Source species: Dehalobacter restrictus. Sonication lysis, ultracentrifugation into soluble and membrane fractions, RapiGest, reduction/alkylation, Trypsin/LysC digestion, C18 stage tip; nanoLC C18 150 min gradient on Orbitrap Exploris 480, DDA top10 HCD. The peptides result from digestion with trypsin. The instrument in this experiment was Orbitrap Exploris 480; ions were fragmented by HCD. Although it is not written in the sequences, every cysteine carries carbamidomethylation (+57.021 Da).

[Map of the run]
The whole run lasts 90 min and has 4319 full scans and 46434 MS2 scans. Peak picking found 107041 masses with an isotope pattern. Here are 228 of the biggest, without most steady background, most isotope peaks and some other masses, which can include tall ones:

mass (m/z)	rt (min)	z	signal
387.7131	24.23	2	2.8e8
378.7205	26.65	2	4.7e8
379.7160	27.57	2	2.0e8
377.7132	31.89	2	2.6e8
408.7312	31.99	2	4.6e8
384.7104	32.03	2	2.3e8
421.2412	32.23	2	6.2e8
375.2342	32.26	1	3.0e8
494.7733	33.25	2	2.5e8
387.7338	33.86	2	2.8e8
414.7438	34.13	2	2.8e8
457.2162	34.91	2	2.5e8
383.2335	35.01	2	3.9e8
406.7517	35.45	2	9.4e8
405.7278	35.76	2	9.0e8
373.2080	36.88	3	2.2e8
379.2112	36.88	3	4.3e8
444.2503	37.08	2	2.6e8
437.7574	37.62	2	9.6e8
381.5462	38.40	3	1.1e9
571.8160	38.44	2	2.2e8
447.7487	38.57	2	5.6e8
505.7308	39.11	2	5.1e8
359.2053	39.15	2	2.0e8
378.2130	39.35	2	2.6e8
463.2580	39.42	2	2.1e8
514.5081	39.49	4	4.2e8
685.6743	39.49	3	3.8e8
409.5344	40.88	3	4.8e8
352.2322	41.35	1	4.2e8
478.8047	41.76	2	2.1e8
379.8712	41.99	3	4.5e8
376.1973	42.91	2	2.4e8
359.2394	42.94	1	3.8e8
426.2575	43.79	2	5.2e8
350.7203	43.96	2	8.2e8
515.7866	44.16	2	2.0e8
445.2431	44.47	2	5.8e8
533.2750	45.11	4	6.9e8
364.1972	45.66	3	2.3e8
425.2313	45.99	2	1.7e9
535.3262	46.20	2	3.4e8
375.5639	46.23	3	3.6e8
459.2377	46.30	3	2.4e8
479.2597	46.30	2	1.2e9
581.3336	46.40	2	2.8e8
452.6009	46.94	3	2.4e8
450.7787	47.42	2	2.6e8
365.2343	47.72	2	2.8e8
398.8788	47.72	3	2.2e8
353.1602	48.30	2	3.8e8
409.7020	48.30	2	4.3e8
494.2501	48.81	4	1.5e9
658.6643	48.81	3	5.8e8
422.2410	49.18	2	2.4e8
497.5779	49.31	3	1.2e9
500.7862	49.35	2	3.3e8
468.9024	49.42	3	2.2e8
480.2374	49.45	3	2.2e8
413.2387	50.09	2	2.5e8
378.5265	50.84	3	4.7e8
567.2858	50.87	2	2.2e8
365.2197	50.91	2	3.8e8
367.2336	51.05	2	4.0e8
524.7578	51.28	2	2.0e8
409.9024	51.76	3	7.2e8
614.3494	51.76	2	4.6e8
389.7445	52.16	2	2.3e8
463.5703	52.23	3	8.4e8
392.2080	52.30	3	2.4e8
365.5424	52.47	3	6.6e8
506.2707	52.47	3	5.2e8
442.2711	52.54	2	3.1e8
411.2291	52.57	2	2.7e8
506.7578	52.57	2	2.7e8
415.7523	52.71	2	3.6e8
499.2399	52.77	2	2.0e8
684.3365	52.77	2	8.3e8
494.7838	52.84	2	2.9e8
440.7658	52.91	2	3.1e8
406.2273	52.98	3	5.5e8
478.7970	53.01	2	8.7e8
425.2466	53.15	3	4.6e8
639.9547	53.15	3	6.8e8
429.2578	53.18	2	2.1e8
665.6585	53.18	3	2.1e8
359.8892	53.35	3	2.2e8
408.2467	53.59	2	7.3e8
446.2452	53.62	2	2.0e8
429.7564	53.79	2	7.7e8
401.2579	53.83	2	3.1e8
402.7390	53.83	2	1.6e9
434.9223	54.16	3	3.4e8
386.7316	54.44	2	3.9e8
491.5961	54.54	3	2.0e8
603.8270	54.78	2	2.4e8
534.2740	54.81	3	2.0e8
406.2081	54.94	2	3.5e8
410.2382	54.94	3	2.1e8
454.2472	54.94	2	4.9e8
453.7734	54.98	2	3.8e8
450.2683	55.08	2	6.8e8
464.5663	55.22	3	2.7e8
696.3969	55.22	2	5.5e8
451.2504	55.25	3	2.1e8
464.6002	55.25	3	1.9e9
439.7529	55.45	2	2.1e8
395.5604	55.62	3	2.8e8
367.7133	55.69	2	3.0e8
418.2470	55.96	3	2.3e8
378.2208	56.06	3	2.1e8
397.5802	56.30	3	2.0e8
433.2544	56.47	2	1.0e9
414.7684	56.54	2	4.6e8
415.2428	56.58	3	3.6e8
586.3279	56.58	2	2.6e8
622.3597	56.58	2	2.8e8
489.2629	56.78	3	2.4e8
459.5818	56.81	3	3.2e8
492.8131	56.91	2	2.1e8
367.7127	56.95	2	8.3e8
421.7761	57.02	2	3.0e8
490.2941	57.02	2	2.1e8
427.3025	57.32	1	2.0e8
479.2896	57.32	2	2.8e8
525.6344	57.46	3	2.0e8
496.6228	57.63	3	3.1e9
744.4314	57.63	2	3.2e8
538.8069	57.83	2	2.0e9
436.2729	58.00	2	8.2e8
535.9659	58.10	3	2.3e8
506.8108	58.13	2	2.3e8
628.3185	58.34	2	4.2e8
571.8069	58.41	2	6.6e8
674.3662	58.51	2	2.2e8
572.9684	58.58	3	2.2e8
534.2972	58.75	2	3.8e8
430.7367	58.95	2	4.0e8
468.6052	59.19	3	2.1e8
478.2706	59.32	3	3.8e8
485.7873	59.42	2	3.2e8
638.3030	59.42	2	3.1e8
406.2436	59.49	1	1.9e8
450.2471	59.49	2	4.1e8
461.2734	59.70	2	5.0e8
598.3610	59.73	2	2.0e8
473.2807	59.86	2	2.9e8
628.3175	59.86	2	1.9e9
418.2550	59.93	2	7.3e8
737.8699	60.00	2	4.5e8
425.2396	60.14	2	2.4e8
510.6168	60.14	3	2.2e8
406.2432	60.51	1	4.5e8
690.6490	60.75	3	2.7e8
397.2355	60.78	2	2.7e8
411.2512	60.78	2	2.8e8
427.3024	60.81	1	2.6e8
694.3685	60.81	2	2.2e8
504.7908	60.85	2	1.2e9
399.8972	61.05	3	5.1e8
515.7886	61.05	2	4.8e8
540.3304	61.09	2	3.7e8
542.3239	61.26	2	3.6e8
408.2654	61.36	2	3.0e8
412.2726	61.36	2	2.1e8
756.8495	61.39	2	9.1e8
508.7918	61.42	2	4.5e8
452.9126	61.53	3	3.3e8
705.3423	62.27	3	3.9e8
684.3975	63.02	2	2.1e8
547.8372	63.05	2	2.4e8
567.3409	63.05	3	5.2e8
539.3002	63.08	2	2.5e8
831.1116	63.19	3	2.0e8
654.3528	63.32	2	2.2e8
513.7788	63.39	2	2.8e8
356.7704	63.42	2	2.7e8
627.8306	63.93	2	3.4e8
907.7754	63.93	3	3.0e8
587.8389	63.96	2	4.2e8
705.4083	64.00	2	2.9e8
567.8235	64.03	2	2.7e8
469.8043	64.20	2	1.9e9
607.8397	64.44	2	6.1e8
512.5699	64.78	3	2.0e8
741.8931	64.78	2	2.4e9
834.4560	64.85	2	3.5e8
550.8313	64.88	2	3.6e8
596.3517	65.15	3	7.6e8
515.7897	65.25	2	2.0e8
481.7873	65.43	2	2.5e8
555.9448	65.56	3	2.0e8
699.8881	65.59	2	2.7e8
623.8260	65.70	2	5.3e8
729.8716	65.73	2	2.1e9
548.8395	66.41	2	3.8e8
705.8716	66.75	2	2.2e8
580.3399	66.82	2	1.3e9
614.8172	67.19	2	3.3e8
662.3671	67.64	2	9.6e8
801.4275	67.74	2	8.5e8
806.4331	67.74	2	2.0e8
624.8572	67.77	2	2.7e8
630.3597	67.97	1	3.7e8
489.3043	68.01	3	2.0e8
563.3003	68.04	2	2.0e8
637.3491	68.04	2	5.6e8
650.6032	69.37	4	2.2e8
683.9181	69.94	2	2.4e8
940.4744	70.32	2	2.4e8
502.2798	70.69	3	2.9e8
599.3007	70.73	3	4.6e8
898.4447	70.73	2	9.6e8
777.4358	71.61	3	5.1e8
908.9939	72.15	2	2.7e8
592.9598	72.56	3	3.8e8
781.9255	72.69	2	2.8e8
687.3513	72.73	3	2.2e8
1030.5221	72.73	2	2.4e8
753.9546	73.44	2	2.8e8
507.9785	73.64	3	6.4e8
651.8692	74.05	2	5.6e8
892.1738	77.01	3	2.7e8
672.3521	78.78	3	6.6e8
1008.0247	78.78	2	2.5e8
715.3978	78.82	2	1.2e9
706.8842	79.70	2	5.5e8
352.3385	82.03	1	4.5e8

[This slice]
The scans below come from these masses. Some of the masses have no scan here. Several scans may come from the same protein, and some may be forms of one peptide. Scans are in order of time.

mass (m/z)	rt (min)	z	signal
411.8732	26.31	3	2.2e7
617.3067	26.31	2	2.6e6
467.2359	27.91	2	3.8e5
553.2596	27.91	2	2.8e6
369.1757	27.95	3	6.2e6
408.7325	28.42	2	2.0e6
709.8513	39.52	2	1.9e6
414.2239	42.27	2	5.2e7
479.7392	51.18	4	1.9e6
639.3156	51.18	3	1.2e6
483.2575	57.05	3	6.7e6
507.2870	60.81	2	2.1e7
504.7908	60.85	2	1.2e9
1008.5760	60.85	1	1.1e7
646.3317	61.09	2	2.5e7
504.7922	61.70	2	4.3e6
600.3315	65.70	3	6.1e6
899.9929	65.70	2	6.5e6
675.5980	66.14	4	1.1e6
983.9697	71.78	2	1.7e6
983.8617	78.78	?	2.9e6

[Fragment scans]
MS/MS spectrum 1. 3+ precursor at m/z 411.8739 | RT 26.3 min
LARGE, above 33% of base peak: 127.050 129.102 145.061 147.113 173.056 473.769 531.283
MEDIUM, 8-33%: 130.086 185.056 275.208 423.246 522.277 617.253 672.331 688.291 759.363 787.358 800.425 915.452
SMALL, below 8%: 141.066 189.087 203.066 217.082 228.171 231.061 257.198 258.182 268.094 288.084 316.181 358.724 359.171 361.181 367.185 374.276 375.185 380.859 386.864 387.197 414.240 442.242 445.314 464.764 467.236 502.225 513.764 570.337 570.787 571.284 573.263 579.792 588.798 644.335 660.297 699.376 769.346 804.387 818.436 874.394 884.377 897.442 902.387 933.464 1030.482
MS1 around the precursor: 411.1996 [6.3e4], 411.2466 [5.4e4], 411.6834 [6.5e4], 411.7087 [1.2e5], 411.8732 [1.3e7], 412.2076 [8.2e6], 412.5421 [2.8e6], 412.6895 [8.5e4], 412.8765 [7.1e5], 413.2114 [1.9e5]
Explained peaks:
147.11 → y1
275.21 → y2
374.28 → y3
445.31 → y4
358.72 → y6²⁺
423.25 → y7²⁺
473.77 → y8²⁺
316.18 → y8³⁺
531.28 → y9²⁺
588.80 → y10²⁺
173.06 → b2
288.08 → b3
129.10 → y1-H2O
130.09 → y1-NH3
257.20 → y2-H2O
258.18 → y2-NH3
414.24 → y7-H2O²⁺
464.76 → y8-H2O²⁺
522.28 → y9-H2O²⁺
579.79 → y10-H2O²⁺
145.06 → a2
189.09 → int. DT-CO
203.07 → int. DD-CO
217.08 → int. DT
228.17 → int. VK
231.06 → int. DD
387.20 → int. TER
442.24 → int. RDAV
502.23 → int. DTER
Matches:
1) GDDTERDAVKK (high)

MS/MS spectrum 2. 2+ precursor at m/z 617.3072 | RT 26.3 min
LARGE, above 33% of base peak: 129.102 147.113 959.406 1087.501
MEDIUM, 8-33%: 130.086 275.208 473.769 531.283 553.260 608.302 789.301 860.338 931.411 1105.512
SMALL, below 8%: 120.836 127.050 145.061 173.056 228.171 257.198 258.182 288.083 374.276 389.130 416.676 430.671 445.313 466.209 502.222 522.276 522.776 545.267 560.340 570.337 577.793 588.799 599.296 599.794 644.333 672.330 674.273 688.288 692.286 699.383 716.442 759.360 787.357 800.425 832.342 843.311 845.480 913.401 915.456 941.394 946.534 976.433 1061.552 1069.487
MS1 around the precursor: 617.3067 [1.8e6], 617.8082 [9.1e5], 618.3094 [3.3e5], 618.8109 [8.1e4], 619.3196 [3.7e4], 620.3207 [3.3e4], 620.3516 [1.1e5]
The same neutral mass as scan 1, in a different charge state and at about the same time. Shared peaks include that scan's b3, y1, y2, y3, y4, y8²⁺, y9²⁺ and y10²⁺.
Explained peaks:
147.11 → y1
275.21 → y2
374.28 → y3
445.31 → y4
560.34 → y5
716.44 → y6
845.48 → y7
946.53 → y8
473.77 → y8²⁺
1061.55 → y9
531.28 → y9²⁺
588.80 → y10²⁺
173.06 → b2
288.08 → b3
389.13 → b4
674.27 → b6
789.30 → b7
860.34 → b8
430.67 → b8²⁺
959.41 → b9
1087.50 → b10
129.10 → y1-H2O
130.09 → y1-NH3
257.20 → y2-H2O
258.18 → y2-NH3
522.28 → y9-H2O²⁺
843.31 → b8-NH3
941.39 → b9-H2O
1069.49 → b10-H2O
145.06 → a2
832.34 → a8
931.41 → a9
608.30 → p-H2O²⁺
228.17 → int. VK
502.22 → int. DTER
Matches:
1) GDDTERDAVKK (high)

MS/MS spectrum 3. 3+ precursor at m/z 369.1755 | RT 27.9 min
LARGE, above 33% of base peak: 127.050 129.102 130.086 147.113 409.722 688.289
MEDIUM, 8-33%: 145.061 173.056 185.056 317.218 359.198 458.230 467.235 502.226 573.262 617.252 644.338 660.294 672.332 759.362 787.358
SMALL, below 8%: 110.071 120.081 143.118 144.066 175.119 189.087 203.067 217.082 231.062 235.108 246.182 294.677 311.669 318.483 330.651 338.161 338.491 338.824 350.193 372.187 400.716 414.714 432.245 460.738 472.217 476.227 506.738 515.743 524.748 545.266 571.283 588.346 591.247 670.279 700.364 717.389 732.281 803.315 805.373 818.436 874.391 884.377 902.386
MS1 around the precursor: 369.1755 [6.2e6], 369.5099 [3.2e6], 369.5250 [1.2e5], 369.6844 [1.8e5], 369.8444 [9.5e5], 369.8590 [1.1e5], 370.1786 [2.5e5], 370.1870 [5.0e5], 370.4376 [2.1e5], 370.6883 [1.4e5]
Compared with scan 2, this peptide measures about 128.10 Da lighter. Shared peaks include scan 2's b2 and y1. Shifted by that mass: that scan's y3 to 246.18 (y2 here), y4 to 317.22 (y3 here), y5 to 432.25 (y4 here), y6 to 588.35 (y5 here), y7 to 717.39 (y6 here).
Explained peaks:
147.11 → y1
246.18 → y2
317.22 → y3
432.25 → y4
588.35 → y5
294.68 → y5²⁺
717.39 → y6
359.20 → y6²⁺
818.44 → y7
409.72 → y7²⁺
467.24 → y8²⁺
524.75 → y9²⁺
173.06 → b2
129.10 → y1-H2O
130.09 → y1-NH3
700.36 → y6-NH3
350.19 → y6-H2O²⁺
400.72 → y7-H2O²⁺
458.23 → y8-H2O²⁺
515.74 → y9-H2O²⁺
145.06 → a2
189.09 → int. DT-CO
203.07 → int. DD-CO
217.08 → int. DT
231.06 → int. DD
472.22 → int. ERDA
502.23 → int. DTER
Matches:
1) GDDTERDAVK (high)

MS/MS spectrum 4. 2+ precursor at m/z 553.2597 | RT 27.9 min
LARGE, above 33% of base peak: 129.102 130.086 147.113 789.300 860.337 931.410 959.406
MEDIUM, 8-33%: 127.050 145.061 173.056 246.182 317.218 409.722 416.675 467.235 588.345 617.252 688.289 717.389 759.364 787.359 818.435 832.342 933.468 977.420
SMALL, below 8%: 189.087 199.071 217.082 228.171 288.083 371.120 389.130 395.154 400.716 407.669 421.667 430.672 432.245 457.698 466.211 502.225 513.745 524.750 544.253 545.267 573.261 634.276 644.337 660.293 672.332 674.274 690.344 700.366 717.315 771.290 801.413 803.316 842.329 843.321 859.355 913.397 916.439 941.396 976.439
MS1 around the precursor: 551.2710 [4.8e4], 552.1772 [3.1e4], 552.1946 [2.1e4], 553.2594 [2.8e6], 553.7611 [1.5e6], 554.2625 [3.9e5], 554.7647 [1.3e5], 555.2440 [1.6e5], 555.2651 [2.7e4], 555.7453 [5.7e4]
The same neutral mass as scan 3, at another charge and at about the same time. The peaks in common include that scan's y3, y4, y5, y6, y7, y7²⁺, y8²⁺ and y9²⁺.
Explained peaks:
147.11 → y1
246.18 → y2
317.22 → y3
432.25 → y4
588.35 → y5
717.39 → y6
818.44 → y7
409.72 → y7²⁺
933.47 → y8
467.24 → y8²⁺
524.75 → y9²⁺
173.06 → b2
288.08 → b3
389.13 → b4
674.27 → b6
789.30 → b7
395.15 → b7²⁺
860.34 → b8
430.67 → b8²⁺
959.41 → b9
129.10 → y1-H2O
130.09 → y1-NH3
228.17 → y2-H2O
700.37 → y6-NH3
801.41 → y7-NH3
400.72 → y7-H2O²⁺
916.44 → y8-NH3
371.12 → b4-H2O
771.29 → b7-H2O
842.33 → b8-H2O
421.67 → b8-H2O²⁺
941.40 → b9-H2O
145.06 → a2
832.34 → a8
931.41 → a9
544.25 → p-H2O²⁺
189.09 → int. DT-CO
199.07 → int. DT-H2O
217.08 → int. DT
502.23 → int. DTER
Matches:
1) GDDTERDAVK (high)

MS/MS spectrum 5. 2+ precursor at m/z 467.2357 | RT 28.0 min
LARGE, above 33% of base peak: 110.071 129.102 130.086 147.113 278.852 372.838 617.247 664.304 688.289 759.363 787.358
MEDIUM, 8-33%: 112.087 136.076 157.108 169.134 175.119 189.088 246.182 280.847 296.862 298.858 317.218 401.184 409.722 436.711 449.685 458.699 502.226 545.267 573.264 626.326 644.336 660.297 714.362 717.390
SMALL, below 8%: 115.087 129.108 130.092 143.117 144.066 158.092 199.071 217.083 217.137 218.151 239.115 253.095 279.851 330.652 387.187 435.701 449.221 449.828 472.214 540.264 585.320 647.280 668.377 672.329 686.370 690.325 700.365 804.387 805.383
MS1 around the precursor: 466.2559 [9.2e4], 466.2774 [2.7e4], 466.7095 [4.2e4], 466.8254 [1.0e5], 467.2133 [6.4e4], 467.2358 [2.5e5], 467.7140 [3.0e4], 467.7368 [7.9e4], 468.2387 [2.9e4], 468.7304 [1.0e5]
Compared with scan 3, the neutral mass is about 172.05 Da lighter. Recurring here: that scan's y1, y2, y3, y6 and y7²⁺.
Explained peaks:
147.11 → y1
246.18 → y2
317.22 → y3
717.39 → y6
409.72 → y7²⁺
217.08 → b2
502.23 → b4
617.25 → b5
688.29 → b6
787.36 → b7
129.10 → y1-H2O
130.09 → y1-NH3
700.37 → y6-NH3
199.07 → b2-H2O
189.09 → a2
660.30 → a6
759.36 → a7
472.21 → int. ERDA
112.09 → immonium R-NH3
Matches:
1) DTERDAVK (high)

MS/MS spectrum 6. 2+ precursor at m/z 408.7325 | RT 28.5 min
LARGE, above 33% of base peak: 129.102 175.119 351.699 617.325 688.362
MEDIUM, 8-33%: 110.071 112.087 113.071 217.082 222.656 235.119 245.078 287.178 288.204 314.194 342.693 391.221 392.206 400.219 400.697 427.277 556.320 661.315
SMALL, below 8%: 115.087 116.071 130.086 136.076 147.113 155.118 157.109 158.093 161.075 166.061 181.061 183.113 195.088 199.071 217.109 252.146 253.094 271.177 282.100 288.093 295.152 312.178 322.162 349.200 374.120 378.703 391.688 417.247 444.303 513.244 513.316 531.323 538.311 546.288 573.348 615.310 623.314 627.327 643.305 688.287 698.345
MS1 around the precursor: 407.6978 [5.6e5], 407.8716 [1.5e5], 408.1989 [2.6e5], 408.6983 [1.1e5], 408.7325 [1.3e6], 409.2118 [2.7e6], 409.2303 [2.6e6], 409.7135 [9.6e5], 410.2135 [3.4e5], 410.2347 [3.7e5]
Explained peaks:
175.12 → y1
288.20 → y2
417.25 → y3
546.29 → y4
617.33 → y5
688.36 → y6
271.18 → b3
400.22 → b4
157.11 → y1-H2O
158.09 → y1-NH3
183.11 → b2-NH3
112.09 → immonium R-NH3
Matches:
1) KAAEELR (high)

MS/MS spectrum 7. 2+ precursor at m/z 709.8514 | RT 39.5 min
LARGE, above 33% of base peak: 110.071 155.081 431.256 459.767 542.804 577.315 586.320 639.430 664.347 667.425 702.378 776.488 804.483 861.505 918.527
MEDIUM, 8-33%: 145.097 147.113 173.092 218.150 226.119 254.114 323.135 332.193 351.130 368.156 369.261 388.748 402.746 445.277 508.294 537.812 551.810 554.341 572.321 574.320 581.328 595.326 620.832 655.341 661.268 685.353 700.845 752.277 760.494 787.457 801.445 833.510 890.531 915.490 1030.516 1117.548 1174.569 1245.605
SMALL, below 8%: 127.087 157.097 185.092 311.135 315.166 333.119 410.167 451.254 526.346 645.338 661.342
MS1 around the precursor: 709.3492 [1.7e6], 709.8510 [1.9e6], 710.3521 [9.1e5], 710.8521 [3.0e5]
Explained peaks:
147.11 → y1
218.15 → y2
332.19 → y3
445.28 → y4
574.32 → y5
702.38 → y6
801.45 → y7
915.49 → y8
1030.52 → y9
1117.55 → y10
1174.57 → y11
1245.61 → y12
173.09 → b2
315.17 → y3-NH3
685.35 → y6-NH3
155.08 → b2-H2O
226.12 → b3-H2O
145.10 → a2
Matches:
1) ATAGSDNVQEINAK at M+1 (high)

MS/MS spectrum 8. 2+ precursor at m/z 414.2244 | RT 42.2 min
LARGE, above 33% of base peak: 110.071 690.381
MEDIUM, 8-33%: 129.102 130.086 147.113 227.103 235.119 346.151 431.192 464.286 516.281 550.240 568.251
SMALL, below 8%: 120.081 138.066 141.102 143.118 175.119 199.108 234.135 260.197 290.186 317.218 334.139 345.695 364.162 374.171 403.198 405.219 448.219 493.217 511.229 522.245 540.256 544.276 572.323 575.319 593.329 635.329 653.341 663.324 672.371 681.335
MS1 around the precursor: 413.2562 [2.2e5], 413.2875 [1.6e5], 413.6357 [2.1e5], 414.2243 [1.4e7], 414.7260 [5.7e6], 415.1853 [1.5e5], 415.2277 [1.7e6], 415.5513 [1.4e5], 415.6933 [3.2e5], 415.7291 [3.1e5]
Explained peaks:
147.11 → y1
260.20 → y2
317.22 → y3
464.29 → y4
593.33 → y5
690.38 → y6
345.70 → y6²⁺
235.12 → b2
364.16 → b3
511.23 → b4
568.25 → b5
681.34 → b6
129.10 → y1-H2O
130.09 → y1-NH3
575.32 → y5-H2O
672.37 → y6-H2O
346.15 → b3-H2O
493.22 → b4-H2O
550.24 → b5-H2O
663.32 → b6-H2O
540.26 → a5
653.34 → a6
405.22 → p-H2O²⁺
199.11 → int. PE-CO
227.10 → int. PE
334.14 → int. EFG
374.17 → int. PEF
431.19 → int. PEFG
544.28 → int. PEFGI
110.07 → immonium H
120.08 → immonium F
Matches:
1) HPEFGIK (high)

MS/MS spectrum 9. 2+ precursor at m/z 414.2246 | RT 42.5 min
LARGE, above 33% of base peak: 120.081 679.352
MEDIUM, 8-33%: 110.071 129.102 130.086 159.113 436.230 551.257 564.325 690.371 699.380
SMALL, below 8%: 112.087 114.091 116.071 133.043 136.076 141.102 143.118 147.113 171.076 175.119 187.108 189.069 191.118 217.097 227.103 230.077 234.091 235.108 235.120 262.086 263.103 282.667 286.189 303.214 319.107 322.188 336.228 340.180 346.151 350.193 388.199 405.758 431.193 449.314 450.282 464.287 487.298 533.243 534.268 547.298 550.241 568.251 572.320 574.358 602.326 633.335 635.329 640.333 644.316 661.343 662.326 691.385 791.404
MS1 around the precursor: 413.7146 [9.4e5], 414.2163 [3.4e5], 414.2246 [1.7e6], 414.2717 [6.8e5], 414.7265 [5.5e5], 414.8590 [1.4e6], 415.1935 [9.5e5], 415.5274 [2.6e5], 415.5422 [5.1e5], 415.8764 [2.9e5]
Same precursor as scan 8 and at about the same time. Shared peaks include scan 8's b2, b5, y1 and y4.
Explained peaks:
147.11 → y1
464.29 → y4
235.12 → b2
568.25 → b5
129.10 → y1-H2O
130.09 → y1-NH3
346.15 → b3-H2O
550.24 → b5-H2O
431.19 → int. PEFG
110.07 → immonium H
120.08 → immonium F
Matches:
1) HPEFGIK (high)

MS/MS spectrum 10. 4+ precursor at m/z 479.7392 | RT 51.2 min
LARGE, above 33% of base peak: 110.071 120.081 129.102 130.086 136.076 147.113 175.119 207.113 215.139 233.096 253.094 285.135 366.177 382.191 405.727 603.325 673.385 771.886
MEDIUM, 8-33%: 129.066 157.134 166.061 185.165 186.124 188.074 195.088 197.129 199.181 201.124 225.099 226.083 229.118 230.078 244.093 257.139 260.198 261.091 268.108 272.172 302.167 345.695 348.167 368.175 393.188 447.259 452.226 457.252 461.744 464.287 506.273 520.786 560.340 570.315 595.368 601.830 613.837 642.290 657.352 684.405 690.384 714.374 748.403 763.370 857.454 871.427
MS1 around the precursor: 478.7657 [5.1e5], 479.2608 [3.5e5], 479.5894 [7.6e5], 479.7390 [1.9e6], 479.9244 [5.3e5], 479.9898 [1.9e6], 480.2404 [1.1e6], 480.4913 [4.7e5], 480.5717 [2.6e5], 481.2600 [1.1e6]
Against scan 8, this peptide measures about 1088.49 Da heavier. Shared peaks include that scan's y1, y2, y4, y6 and y6²⁺.
Explained peaks:
147.11 → y1
260.20 → y2
464.29 → y4
690.38 → y6
345.70 → y6²⁺
520.79 → y9²⁺
570.32 → y10²⁺
613.84 → y11²⁺
657.35 → y12²⁺
714.37 → y13²⁺
771.89 → y14²⁺
261.09 → b2
129.10 → y1-H2O
130.09 → y1-NH3
447.26 → y4-NH3
763.37 → y14-NH3²⁺
233.10 → a2
110.07 → immonium H
120.08 → immonium F
Matches:
1) MEIDNSSVGRHPEFGIK (high)

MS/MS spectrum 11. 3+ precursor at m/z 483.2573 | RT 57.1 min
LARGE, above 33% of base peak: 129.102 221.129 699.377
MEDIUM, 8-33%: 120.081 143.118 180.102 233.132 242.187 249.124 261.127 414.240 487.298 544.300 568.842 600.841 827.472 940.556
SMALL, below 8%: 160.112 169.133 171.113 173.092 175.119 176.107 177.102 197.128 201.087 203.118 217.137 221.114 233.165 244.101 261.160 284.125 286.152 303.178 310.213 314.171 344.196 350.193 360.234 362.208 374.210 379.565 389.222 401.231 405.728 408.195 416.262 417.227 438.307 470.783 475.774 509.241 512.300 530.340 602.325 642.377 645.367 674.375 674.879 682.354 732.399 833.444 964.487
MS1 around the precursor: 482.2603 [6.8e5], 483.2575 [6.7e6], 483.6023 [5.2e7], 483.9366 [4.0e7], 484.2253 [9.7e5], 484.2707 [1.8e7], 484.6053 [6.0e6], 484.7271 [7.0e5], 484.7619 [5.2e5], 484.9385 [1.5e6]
Explained peaks:
175.12 → y1
360.23 → y3
530.34 → y5
645.37 → y6
732.40 → y7
833.44 → y8
417.23 → y8²⁺
964.49 → y9
171.11 → b2
143.12 → a2
Matches:
1) GLAELMTSDGIGKR (fairly high)
Probably mixed in: TFLM(+15.99)LKPDAIQR, charge 3, m/z 483.60; its peaks: b2 249.12, y2 303.18, b3 362.21, y3 416.26, y4 487.30, b4 509.24, y5 602.33, y6 699.38, y7 827.47, y8 940.56

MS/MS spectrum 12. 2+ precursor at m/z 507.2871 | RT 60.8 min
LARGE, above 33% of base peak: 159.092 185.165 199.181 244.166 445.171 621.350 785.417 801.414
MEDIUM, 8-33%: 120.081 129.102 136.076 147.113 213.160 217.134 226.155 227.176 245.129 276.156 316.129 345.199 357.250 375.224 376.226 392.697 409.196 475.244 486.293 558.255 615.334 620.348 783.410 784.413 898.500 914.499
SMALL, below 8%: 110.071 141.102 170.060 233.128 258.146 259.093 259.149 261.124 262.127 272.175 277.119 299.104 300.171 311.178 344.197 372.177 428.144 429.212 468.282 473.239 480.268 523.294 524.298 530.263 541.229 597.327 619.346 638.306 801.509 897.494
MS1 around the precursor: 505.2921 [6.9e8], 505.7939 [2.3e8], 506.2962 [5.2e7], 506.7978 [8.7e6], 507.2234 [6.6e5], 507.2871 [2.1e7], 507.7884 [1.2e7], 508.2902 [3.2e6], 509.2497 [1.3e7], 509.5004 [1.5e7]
Explained peaks:
147.11 → y1
244.17 → y2
357.25 → y3
486.29 → y4
615.33 → y5
801.41 → y6
914.50 → y7
213.16 → b2
129.10 → y1-H2O
226.16 → y2-H2O
468.28 → y4-H2O
597.33 → y5-H2O
783.41 → y6-H2O
392.70 → y6-NH3²⁺
185.17 → a2
259.09 → int. EE
272.18 → int. LW-CO
300.17 → int. LW
316.13 → int. WE
372.18 → int. EEL
429.21 → int. LWE
445.17 → int. WEE
558.26 → int. LWEE
159.09 → immonium W
Matches:
1) VLWEELPK (high)

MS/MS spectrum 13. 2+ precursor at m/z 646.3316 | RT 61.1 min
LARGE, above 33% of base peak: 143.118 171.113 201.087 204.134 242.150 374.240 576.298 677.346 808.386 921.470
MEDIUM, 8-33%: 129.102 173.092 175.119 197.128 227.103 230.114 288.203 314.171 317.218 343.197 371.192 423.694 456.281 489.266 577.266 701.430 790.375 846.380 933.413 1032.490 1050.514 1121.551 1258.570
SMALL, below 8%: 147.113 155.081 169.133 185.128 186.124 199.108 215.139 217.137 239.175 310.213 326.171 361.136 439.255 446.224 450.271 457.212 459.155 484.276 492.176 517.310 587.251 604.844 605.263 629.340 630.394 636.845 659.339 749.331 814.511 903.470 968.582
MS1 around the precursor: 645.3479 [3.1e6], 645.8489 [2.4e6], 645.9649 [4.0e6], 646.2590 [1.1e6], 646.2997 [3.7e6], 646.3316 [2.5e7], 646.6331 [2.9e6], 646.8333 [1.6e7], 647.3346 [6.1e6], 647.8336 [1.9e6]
Relative to scan 11, the neutral mass is about 156.10 Da lighter. Recurring here: scan 11's b2. Shifted by that mass: that scan's y3 to 204.13 (y2 here), y5 to 374.24 (y4 here), y6 to 489.27 (y5 here), y7 to 576.30 (y6 here), y8 to 677.35 (y7 here).
Explained peaks:
147.11 → y1
204.13 → y2
317.22 → y3
374.24 → y4
489.27 → y5
576.30 → y6
677.35 → y7
808.39 → y8
921.47 → y9
1050.51 → y10
1121.55 → y11
171.11 → b2
242.15 → b3
371.19 → b4
484.28 → b5
129.10 → y1-H2O
186.12 → y2-H2O
659.34 → y7-H2O
790.38 → y8-H2O
143.12 → a2
343.20 → a4
456.28 → a5
173.09 → int. AE-CO
185.13 → int. LA
201.09 → int. AE
314.17 → int. LAE
361.14 → int. TSDG
Matches:
1) GLAELMTSDGIGK (high)
Probably mixed in: QEAM(+15.99)LAILTGAR, charge 2, m/z 645.35; its peaks: y1 175.12, y5 517.31, y6 630.39, y7 701.43, y8 814.51

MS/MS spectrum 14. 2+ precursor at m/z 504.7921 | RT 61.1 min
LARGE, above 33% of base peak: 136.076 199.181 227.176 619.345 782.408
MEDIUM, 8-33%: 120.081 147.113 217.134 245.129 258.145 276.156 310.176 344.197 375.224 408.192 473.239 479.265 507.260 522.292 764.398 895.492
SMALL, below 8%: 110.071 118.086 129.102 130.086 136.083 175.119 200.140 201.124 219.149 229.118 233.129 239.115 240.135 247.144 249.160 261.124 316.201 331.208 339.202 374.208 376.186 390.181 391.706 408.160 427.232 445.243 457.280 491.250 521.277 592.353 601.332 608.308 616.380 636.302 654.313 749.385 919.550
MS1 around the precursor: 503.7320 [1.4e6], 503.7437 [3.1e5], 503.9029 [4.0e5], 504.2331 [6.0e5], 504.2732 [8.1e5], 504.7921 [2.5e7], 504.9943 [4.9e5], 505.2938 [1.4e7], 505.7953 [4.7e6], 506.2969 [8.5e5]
Explained peaks:
147.11 → y1
276.16 → y2
375.22 → y3
522.29 → y4
619.35 → y5
310.18 → y5²⁺
782.41 → y6
391.71 → y6²⁺
895.49 → y7
227.18 → b2
129.10 → y1-H2O
130.09 → y1-NH3
258.15 → y2-H2O
601.33 → y5-H2O
764.40 → y6-H2O
199.18 → a2
201.12 → int. VE-CO
217.13 → int. PF-CO
219.15 → int. FV-CO
229.12 → int. VE
233.13 → int. YP-CO
245.13 → int. PF
247.14 → int. FV
261.12 → int. YP
344.20 → int. PFV
374.21 → int. LYP
376.19 → int. FVE
408.19 → int. YPF
473.24 → int. PFVE
507.26 → int. YPFV
521.28 → int. LYPF
120.08 → immonium F
136.08 → immonium Y
Matches:
1) ILYPFVEK (high)

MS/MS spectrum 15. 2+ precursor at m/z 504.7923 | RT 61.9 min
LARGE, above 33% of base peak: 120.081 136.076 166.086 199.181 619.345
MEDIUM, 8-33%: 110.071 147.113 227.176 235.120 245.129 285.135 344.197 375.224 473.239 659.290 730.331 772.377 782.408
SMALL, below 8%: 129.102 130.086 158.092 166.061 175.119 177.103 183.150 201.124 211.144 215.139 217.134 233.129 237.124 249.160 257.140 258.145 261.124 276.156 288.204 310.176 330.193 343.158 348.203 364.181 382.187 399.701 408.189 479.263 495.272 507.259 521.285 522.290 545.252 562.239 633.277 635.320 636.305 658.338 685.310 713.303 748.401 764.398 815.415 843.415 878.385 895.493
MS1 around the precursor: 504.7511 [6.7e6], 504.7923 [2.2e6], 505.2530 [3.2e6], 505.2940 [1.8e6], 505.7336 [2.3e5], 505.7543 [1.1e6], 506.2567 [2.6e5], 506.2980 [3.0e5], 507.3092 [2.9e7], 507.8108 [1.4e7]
The same precursor as scan 14. Shared peaks include that scan's y1, y2, y3, y4, y5, y5²⁺, y6 and y7.
Explained peaks:
147.11 → y1
276.16 → y2
375.22 → y3
522.29 → y4
619.35 → y5
310.18 → y5²⁺
782.41 → y6
895.49 → y7
227.18 → b2
129.10 → y1-H2O
130.09 → y1-NH3
258.15 → y2-H2O
764.40 → y6-H2O
199.18 → a2
217.13 → int. PF-CO
233.13 → int. YP-CO
245.13 → int. PF
261.12 → int. YP
344.20 → int. PFV
408.19 → int. YPF
473.24 → int. PFVE
507.26 → int. YPFV
120.08 → immonium F
136.08 → immonium Y
Matches:
1) ILYPFVEK (high)

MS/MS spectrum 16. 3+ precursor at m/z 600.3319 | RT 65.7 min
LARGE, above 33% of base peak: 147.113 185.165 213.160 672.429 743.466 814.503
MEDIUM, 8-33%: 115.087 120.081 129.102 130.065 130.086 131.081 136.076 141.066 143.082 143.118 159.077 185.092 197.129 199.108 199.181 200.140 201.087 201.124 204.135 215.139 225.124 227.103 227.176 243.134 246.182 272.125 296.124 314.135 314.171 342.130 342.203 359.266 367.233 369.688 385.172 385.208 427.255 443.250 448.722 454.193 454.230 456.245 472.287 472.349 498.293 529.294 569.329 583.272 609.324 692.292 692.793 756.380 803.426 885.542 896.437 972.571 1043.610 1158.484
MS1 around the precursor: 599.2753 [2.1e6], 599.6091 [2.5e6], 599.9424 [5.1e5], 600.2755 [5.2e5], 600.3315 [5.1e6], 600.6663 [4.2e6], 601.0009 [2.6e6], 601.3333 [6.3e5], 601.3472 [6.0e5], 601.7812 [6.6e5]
Explained peaks:
147.11 → y1
246.18 → y2
359.27 → y3
472.35 → y4
672.43 → y6
743.47 → y7
814.50 → y8
885.54 → y9
972.57 → y10
1043.61 → y11
213.16 → b2
342.20 → b3
443.25 → b4
756.38 → b7
129.10 → y1-H2O
130.09 → y1-NH3
609.32 → b6-H2O
896.44 → b9-H2O
185.17 → a2
115.09 → int. AA-CO
131.08 → int. AS-CO
141.07 → int. AS-H2O
143.08 → int. AA
159.08 → int. AS
185.09 → int. PS
199.11 → int. TP
199.18 → int. IL-CO
201.09 → int. EA
215.14 → int. EI-CO
225.12 → int. EI-H2O
227.18 → int. IL
243.13 → int. EI
272.13 → int. AAE
296.12 → int. PSE-H2O
314.14 → int. PSE
314.17 → int. AEI
385.17 → int. PSEA
385.21 → int. AAEI
427.26 → int. AEIL
Matches:
1) LVETPSEASAAAAEILVK (high)

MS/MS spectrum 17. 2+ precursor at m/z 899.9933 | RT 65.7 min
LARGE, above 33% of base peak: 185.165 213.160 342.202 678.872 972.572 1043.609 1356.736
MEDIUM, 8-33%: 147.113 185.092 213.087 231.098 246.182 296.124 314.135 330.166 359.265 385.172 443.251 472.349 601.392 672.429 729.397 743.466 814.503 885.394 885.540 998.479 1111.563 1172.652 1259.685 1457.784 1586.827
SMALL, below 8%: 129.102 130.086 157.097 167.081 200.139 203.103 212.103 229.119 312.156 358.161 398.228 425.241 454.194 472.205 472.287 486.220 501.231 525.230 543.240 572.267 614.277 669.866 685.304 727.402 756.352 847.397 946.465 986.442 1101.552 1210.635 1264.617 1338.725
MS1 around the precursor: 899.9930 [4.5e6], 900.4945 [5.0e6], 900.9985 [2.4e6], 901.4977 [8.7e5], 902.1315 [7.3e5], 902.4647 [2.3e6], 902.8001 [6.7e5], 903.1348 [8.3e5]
The same neutral mass as scan 16, in a different charge state and at about the same time. Shared peaks include scan 16's y3, y4, y6, y7, y8, y9, y10 and y11.
Explained peaks:
147.11 → y1
246.18 → y2
359.27 → y3
472.35 → y4
601.39 → y5
672.43 → y6
743.47 → y7
814.50 → y8
885.54 → y9
972.57 → y10
1043.61 → y11
1172.65 → y12
1259.69 → y13
1356.74 → y14
678.87 → y14²⁺
1457.78 → y15
729.40 → y15²⁺
1586.83 → y16
213.16 → b2
342.20 → b3
443.25 → b4
129.10 → y1-H2O
130.09 → y1-NH3
1338.73 → y14-H2O
669.87 → y14-H2O²⁺
425.24 → b4-H2O
185.17 → a2
157.10 → int. PS-CO
167.08 → int. PS-H2O
185.09 → int. PS
203.10 → int. ET-CO
213.09 → int. ET-H2O
229.12 → int. VE
231.10 → int. ET
296.12 → int. PSE-H2O
312.16 → int. VET-H2O
314.14 → int. PSE
330.17 → int. VET
385.17 → int. PSEA
472.21 → int. PSEAS
543.24 → int. PSEASA
Matches:
1) LVETPSEASAAAAEILVK (high)

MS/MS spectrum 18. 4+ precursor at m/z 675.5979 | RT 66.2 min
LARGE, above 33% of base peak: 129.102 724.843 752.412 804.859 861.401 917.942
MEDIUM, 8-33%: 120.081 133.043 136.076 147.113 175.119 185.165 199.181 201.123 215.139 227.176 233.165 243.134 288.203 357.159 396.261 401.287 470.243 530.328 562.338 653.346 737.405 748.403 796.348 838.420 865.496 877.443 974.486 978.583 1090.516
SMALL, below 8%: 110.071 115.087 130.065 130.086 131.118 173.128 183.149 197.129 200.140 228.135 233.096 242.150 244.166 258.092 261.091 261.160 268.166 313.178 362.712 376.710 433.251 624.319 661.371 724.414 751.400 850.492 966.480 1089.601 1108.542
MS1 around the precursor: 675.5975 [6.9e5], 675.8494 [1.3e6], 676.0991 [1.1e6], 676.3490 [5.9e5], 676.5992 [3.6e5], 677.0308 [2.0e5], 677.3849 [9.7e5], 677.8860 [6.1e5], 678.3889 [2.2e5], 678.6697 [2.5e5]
Explained peaks:
175.12 → y1
288.20 → y2
401.29 → y3
530.33 → y4
661.37 → y5
748.40 → y6
877.44 → y7
724.84 → y12²⁺
804.86 → y13²⁺
861.40 → y14²⁺
917.94 → y15²⁺
974.49 → y16²⁺
396.26 → b4
653.35 → b6
752.41 → b7
376.71 → b7²⁺
865.50 → b8
433.25 → b8²⁺
978.58 → b9
796.35 → y13-NH3²⁺
724.41 → a7
199.18 → int. LL-CO
215.14 → int. EI-CO
227.18 → int. LL
233.10 → int. ME-CO
243.13 → int. EI
258.09 → int. PC
261.09 → int. ME
268.17 → int. PGL
357.16 → int. PCV
470.24 → int. LPCV
624.32 → int. PGLPCV
133.04 → immonium C(cam)
Matches:
1) KPGLPCVLLLCGNREDESMEILR (high)

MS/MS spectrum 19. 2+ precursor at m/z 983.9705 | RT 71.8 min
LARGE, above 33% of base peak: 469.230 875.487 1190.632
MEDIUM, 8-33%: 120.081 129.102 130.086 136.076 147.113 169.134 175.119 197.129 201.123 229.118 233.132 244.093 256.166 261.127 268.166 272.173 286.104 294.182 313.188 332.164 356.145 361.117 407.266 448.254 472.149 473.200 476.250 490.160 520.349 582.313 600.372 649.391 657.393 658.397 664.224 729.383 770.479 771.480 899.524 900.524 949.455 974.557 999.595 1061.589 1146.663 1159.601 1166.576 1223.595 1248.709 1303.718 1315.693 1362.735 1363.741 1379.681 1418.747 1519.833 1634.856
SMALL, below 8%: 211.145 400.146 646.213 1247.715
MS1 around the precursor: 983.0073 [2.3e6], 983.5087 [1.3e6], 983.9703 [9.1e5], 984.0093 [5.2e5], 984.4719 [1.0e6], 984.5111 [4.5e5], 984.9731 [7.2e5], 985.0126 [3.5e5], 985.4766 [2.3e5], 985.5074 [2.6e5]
Explained peaks:
147.11 → y1
294.18 → y2
407.27 → y3
520.35 → y4
649.39 → y5
875.49 → y7
974.56 → y8
1061.59 → y9
1190.63 → y10
1303.72 → y11
1418.75 → y12
664.22 → b7
129.10 → y1-H2O
130.09 → y1-NH3
286.10 → b3-H2O
400.15 → b5-H2O
646.21 → b7-H2O
244.09 → int. EGG
356.15 → int. PEE
361.12 → int. GGMD
469.23 → int. PEEL
582.31 → int. PEELI
729.38 → int. PEELIF
120.08 → immonium F
Matches:
1) SSEGGMDIESVPEELIFK (high)

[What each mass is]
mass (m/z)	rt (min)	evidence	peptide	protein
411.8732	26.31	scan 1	GDDTERDAVKK	dnaK
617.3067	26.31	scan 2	GDDTERDAVKK	dnaK
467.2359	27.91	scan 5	DTERDAVK	dnaK
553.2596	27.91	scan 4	GDDTERDAVK	dnaK
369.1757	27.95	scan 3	GDDTERDAVK	dnaK
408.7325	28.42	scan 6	KAAEELR	dnaK
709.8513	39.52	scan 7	ATAGSDNVQEINAK at M+1	dnaK
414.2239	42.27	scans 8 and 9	HPEFGIK	Succinyl-CoA synthetase subunit beta (A0A857DJE4)
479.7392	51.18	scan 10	MEIDNSSVGRHPEFGIK	Succinyl-CoA synthetase subunit beta (A0A857DJE4)
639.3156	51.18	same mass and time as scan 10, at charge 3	MEIDNSSVGRHPEFGIK	Succinyl-CoA synthetase subunit beta (A0A857DJE4)
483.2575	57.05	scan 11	GLAELMTSDGIGKR	Succinyl-CoA synthetase subunit beta (A0A857DJE4)
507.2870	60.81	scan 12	VLWEELPK	Succinyl-CoA synthetase subunit beta (A0A857DJE4)
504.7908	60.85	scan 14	ILYPFVEK	dnaK
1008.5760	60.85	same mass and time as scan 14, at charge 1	ILYPFVEK	dnaK
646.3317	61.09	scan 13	GLAELMTSDGIGK	Succinyl-CoA synthetase subunit beta (A0A857DJE4)
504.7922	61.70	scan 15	ILYPFVEK	dnaK
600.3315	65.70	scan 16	LVETPSEASAAAAEILVK	Succinyl-CoA synthetase subunit beta (A0A857DJE4)
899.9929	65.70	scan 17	LVETPSEASAAAAEILVK	Succinyl-CoA synthetase subunit beta (A0A857DJE4)
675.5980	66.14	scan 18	KPGLPCVLLLCGNREDESMEILR	Succinyl-CoA synthetase subunit beta (A0A857DJE4)
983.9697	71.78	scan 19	SSEGGMDIESVPEELIFK	Succinyl-CoA synthetase subunit beta (A0A857DJE4)
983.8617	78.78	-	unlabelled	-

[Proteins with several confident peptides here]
- Scans 1, 2, 3, 4, 5, 6, 7, 14 and 15: 6 peptides of Chaperone protein DnaK (dnaK, A0A857DFR9). These scans cover residues 528-558 and 565-572 of its 619 residues.
- Scans 8, 9, 10, 11, 12, 13, 16, 17, 18 and 19: 8 peptides of Succinyl-CoA synthetase subunit beta (GQ588_06370, A0A857DJE4). These scans cover residues 62-79, 121-138, 208-224, 344-374 and 376-389 of its 424 residues.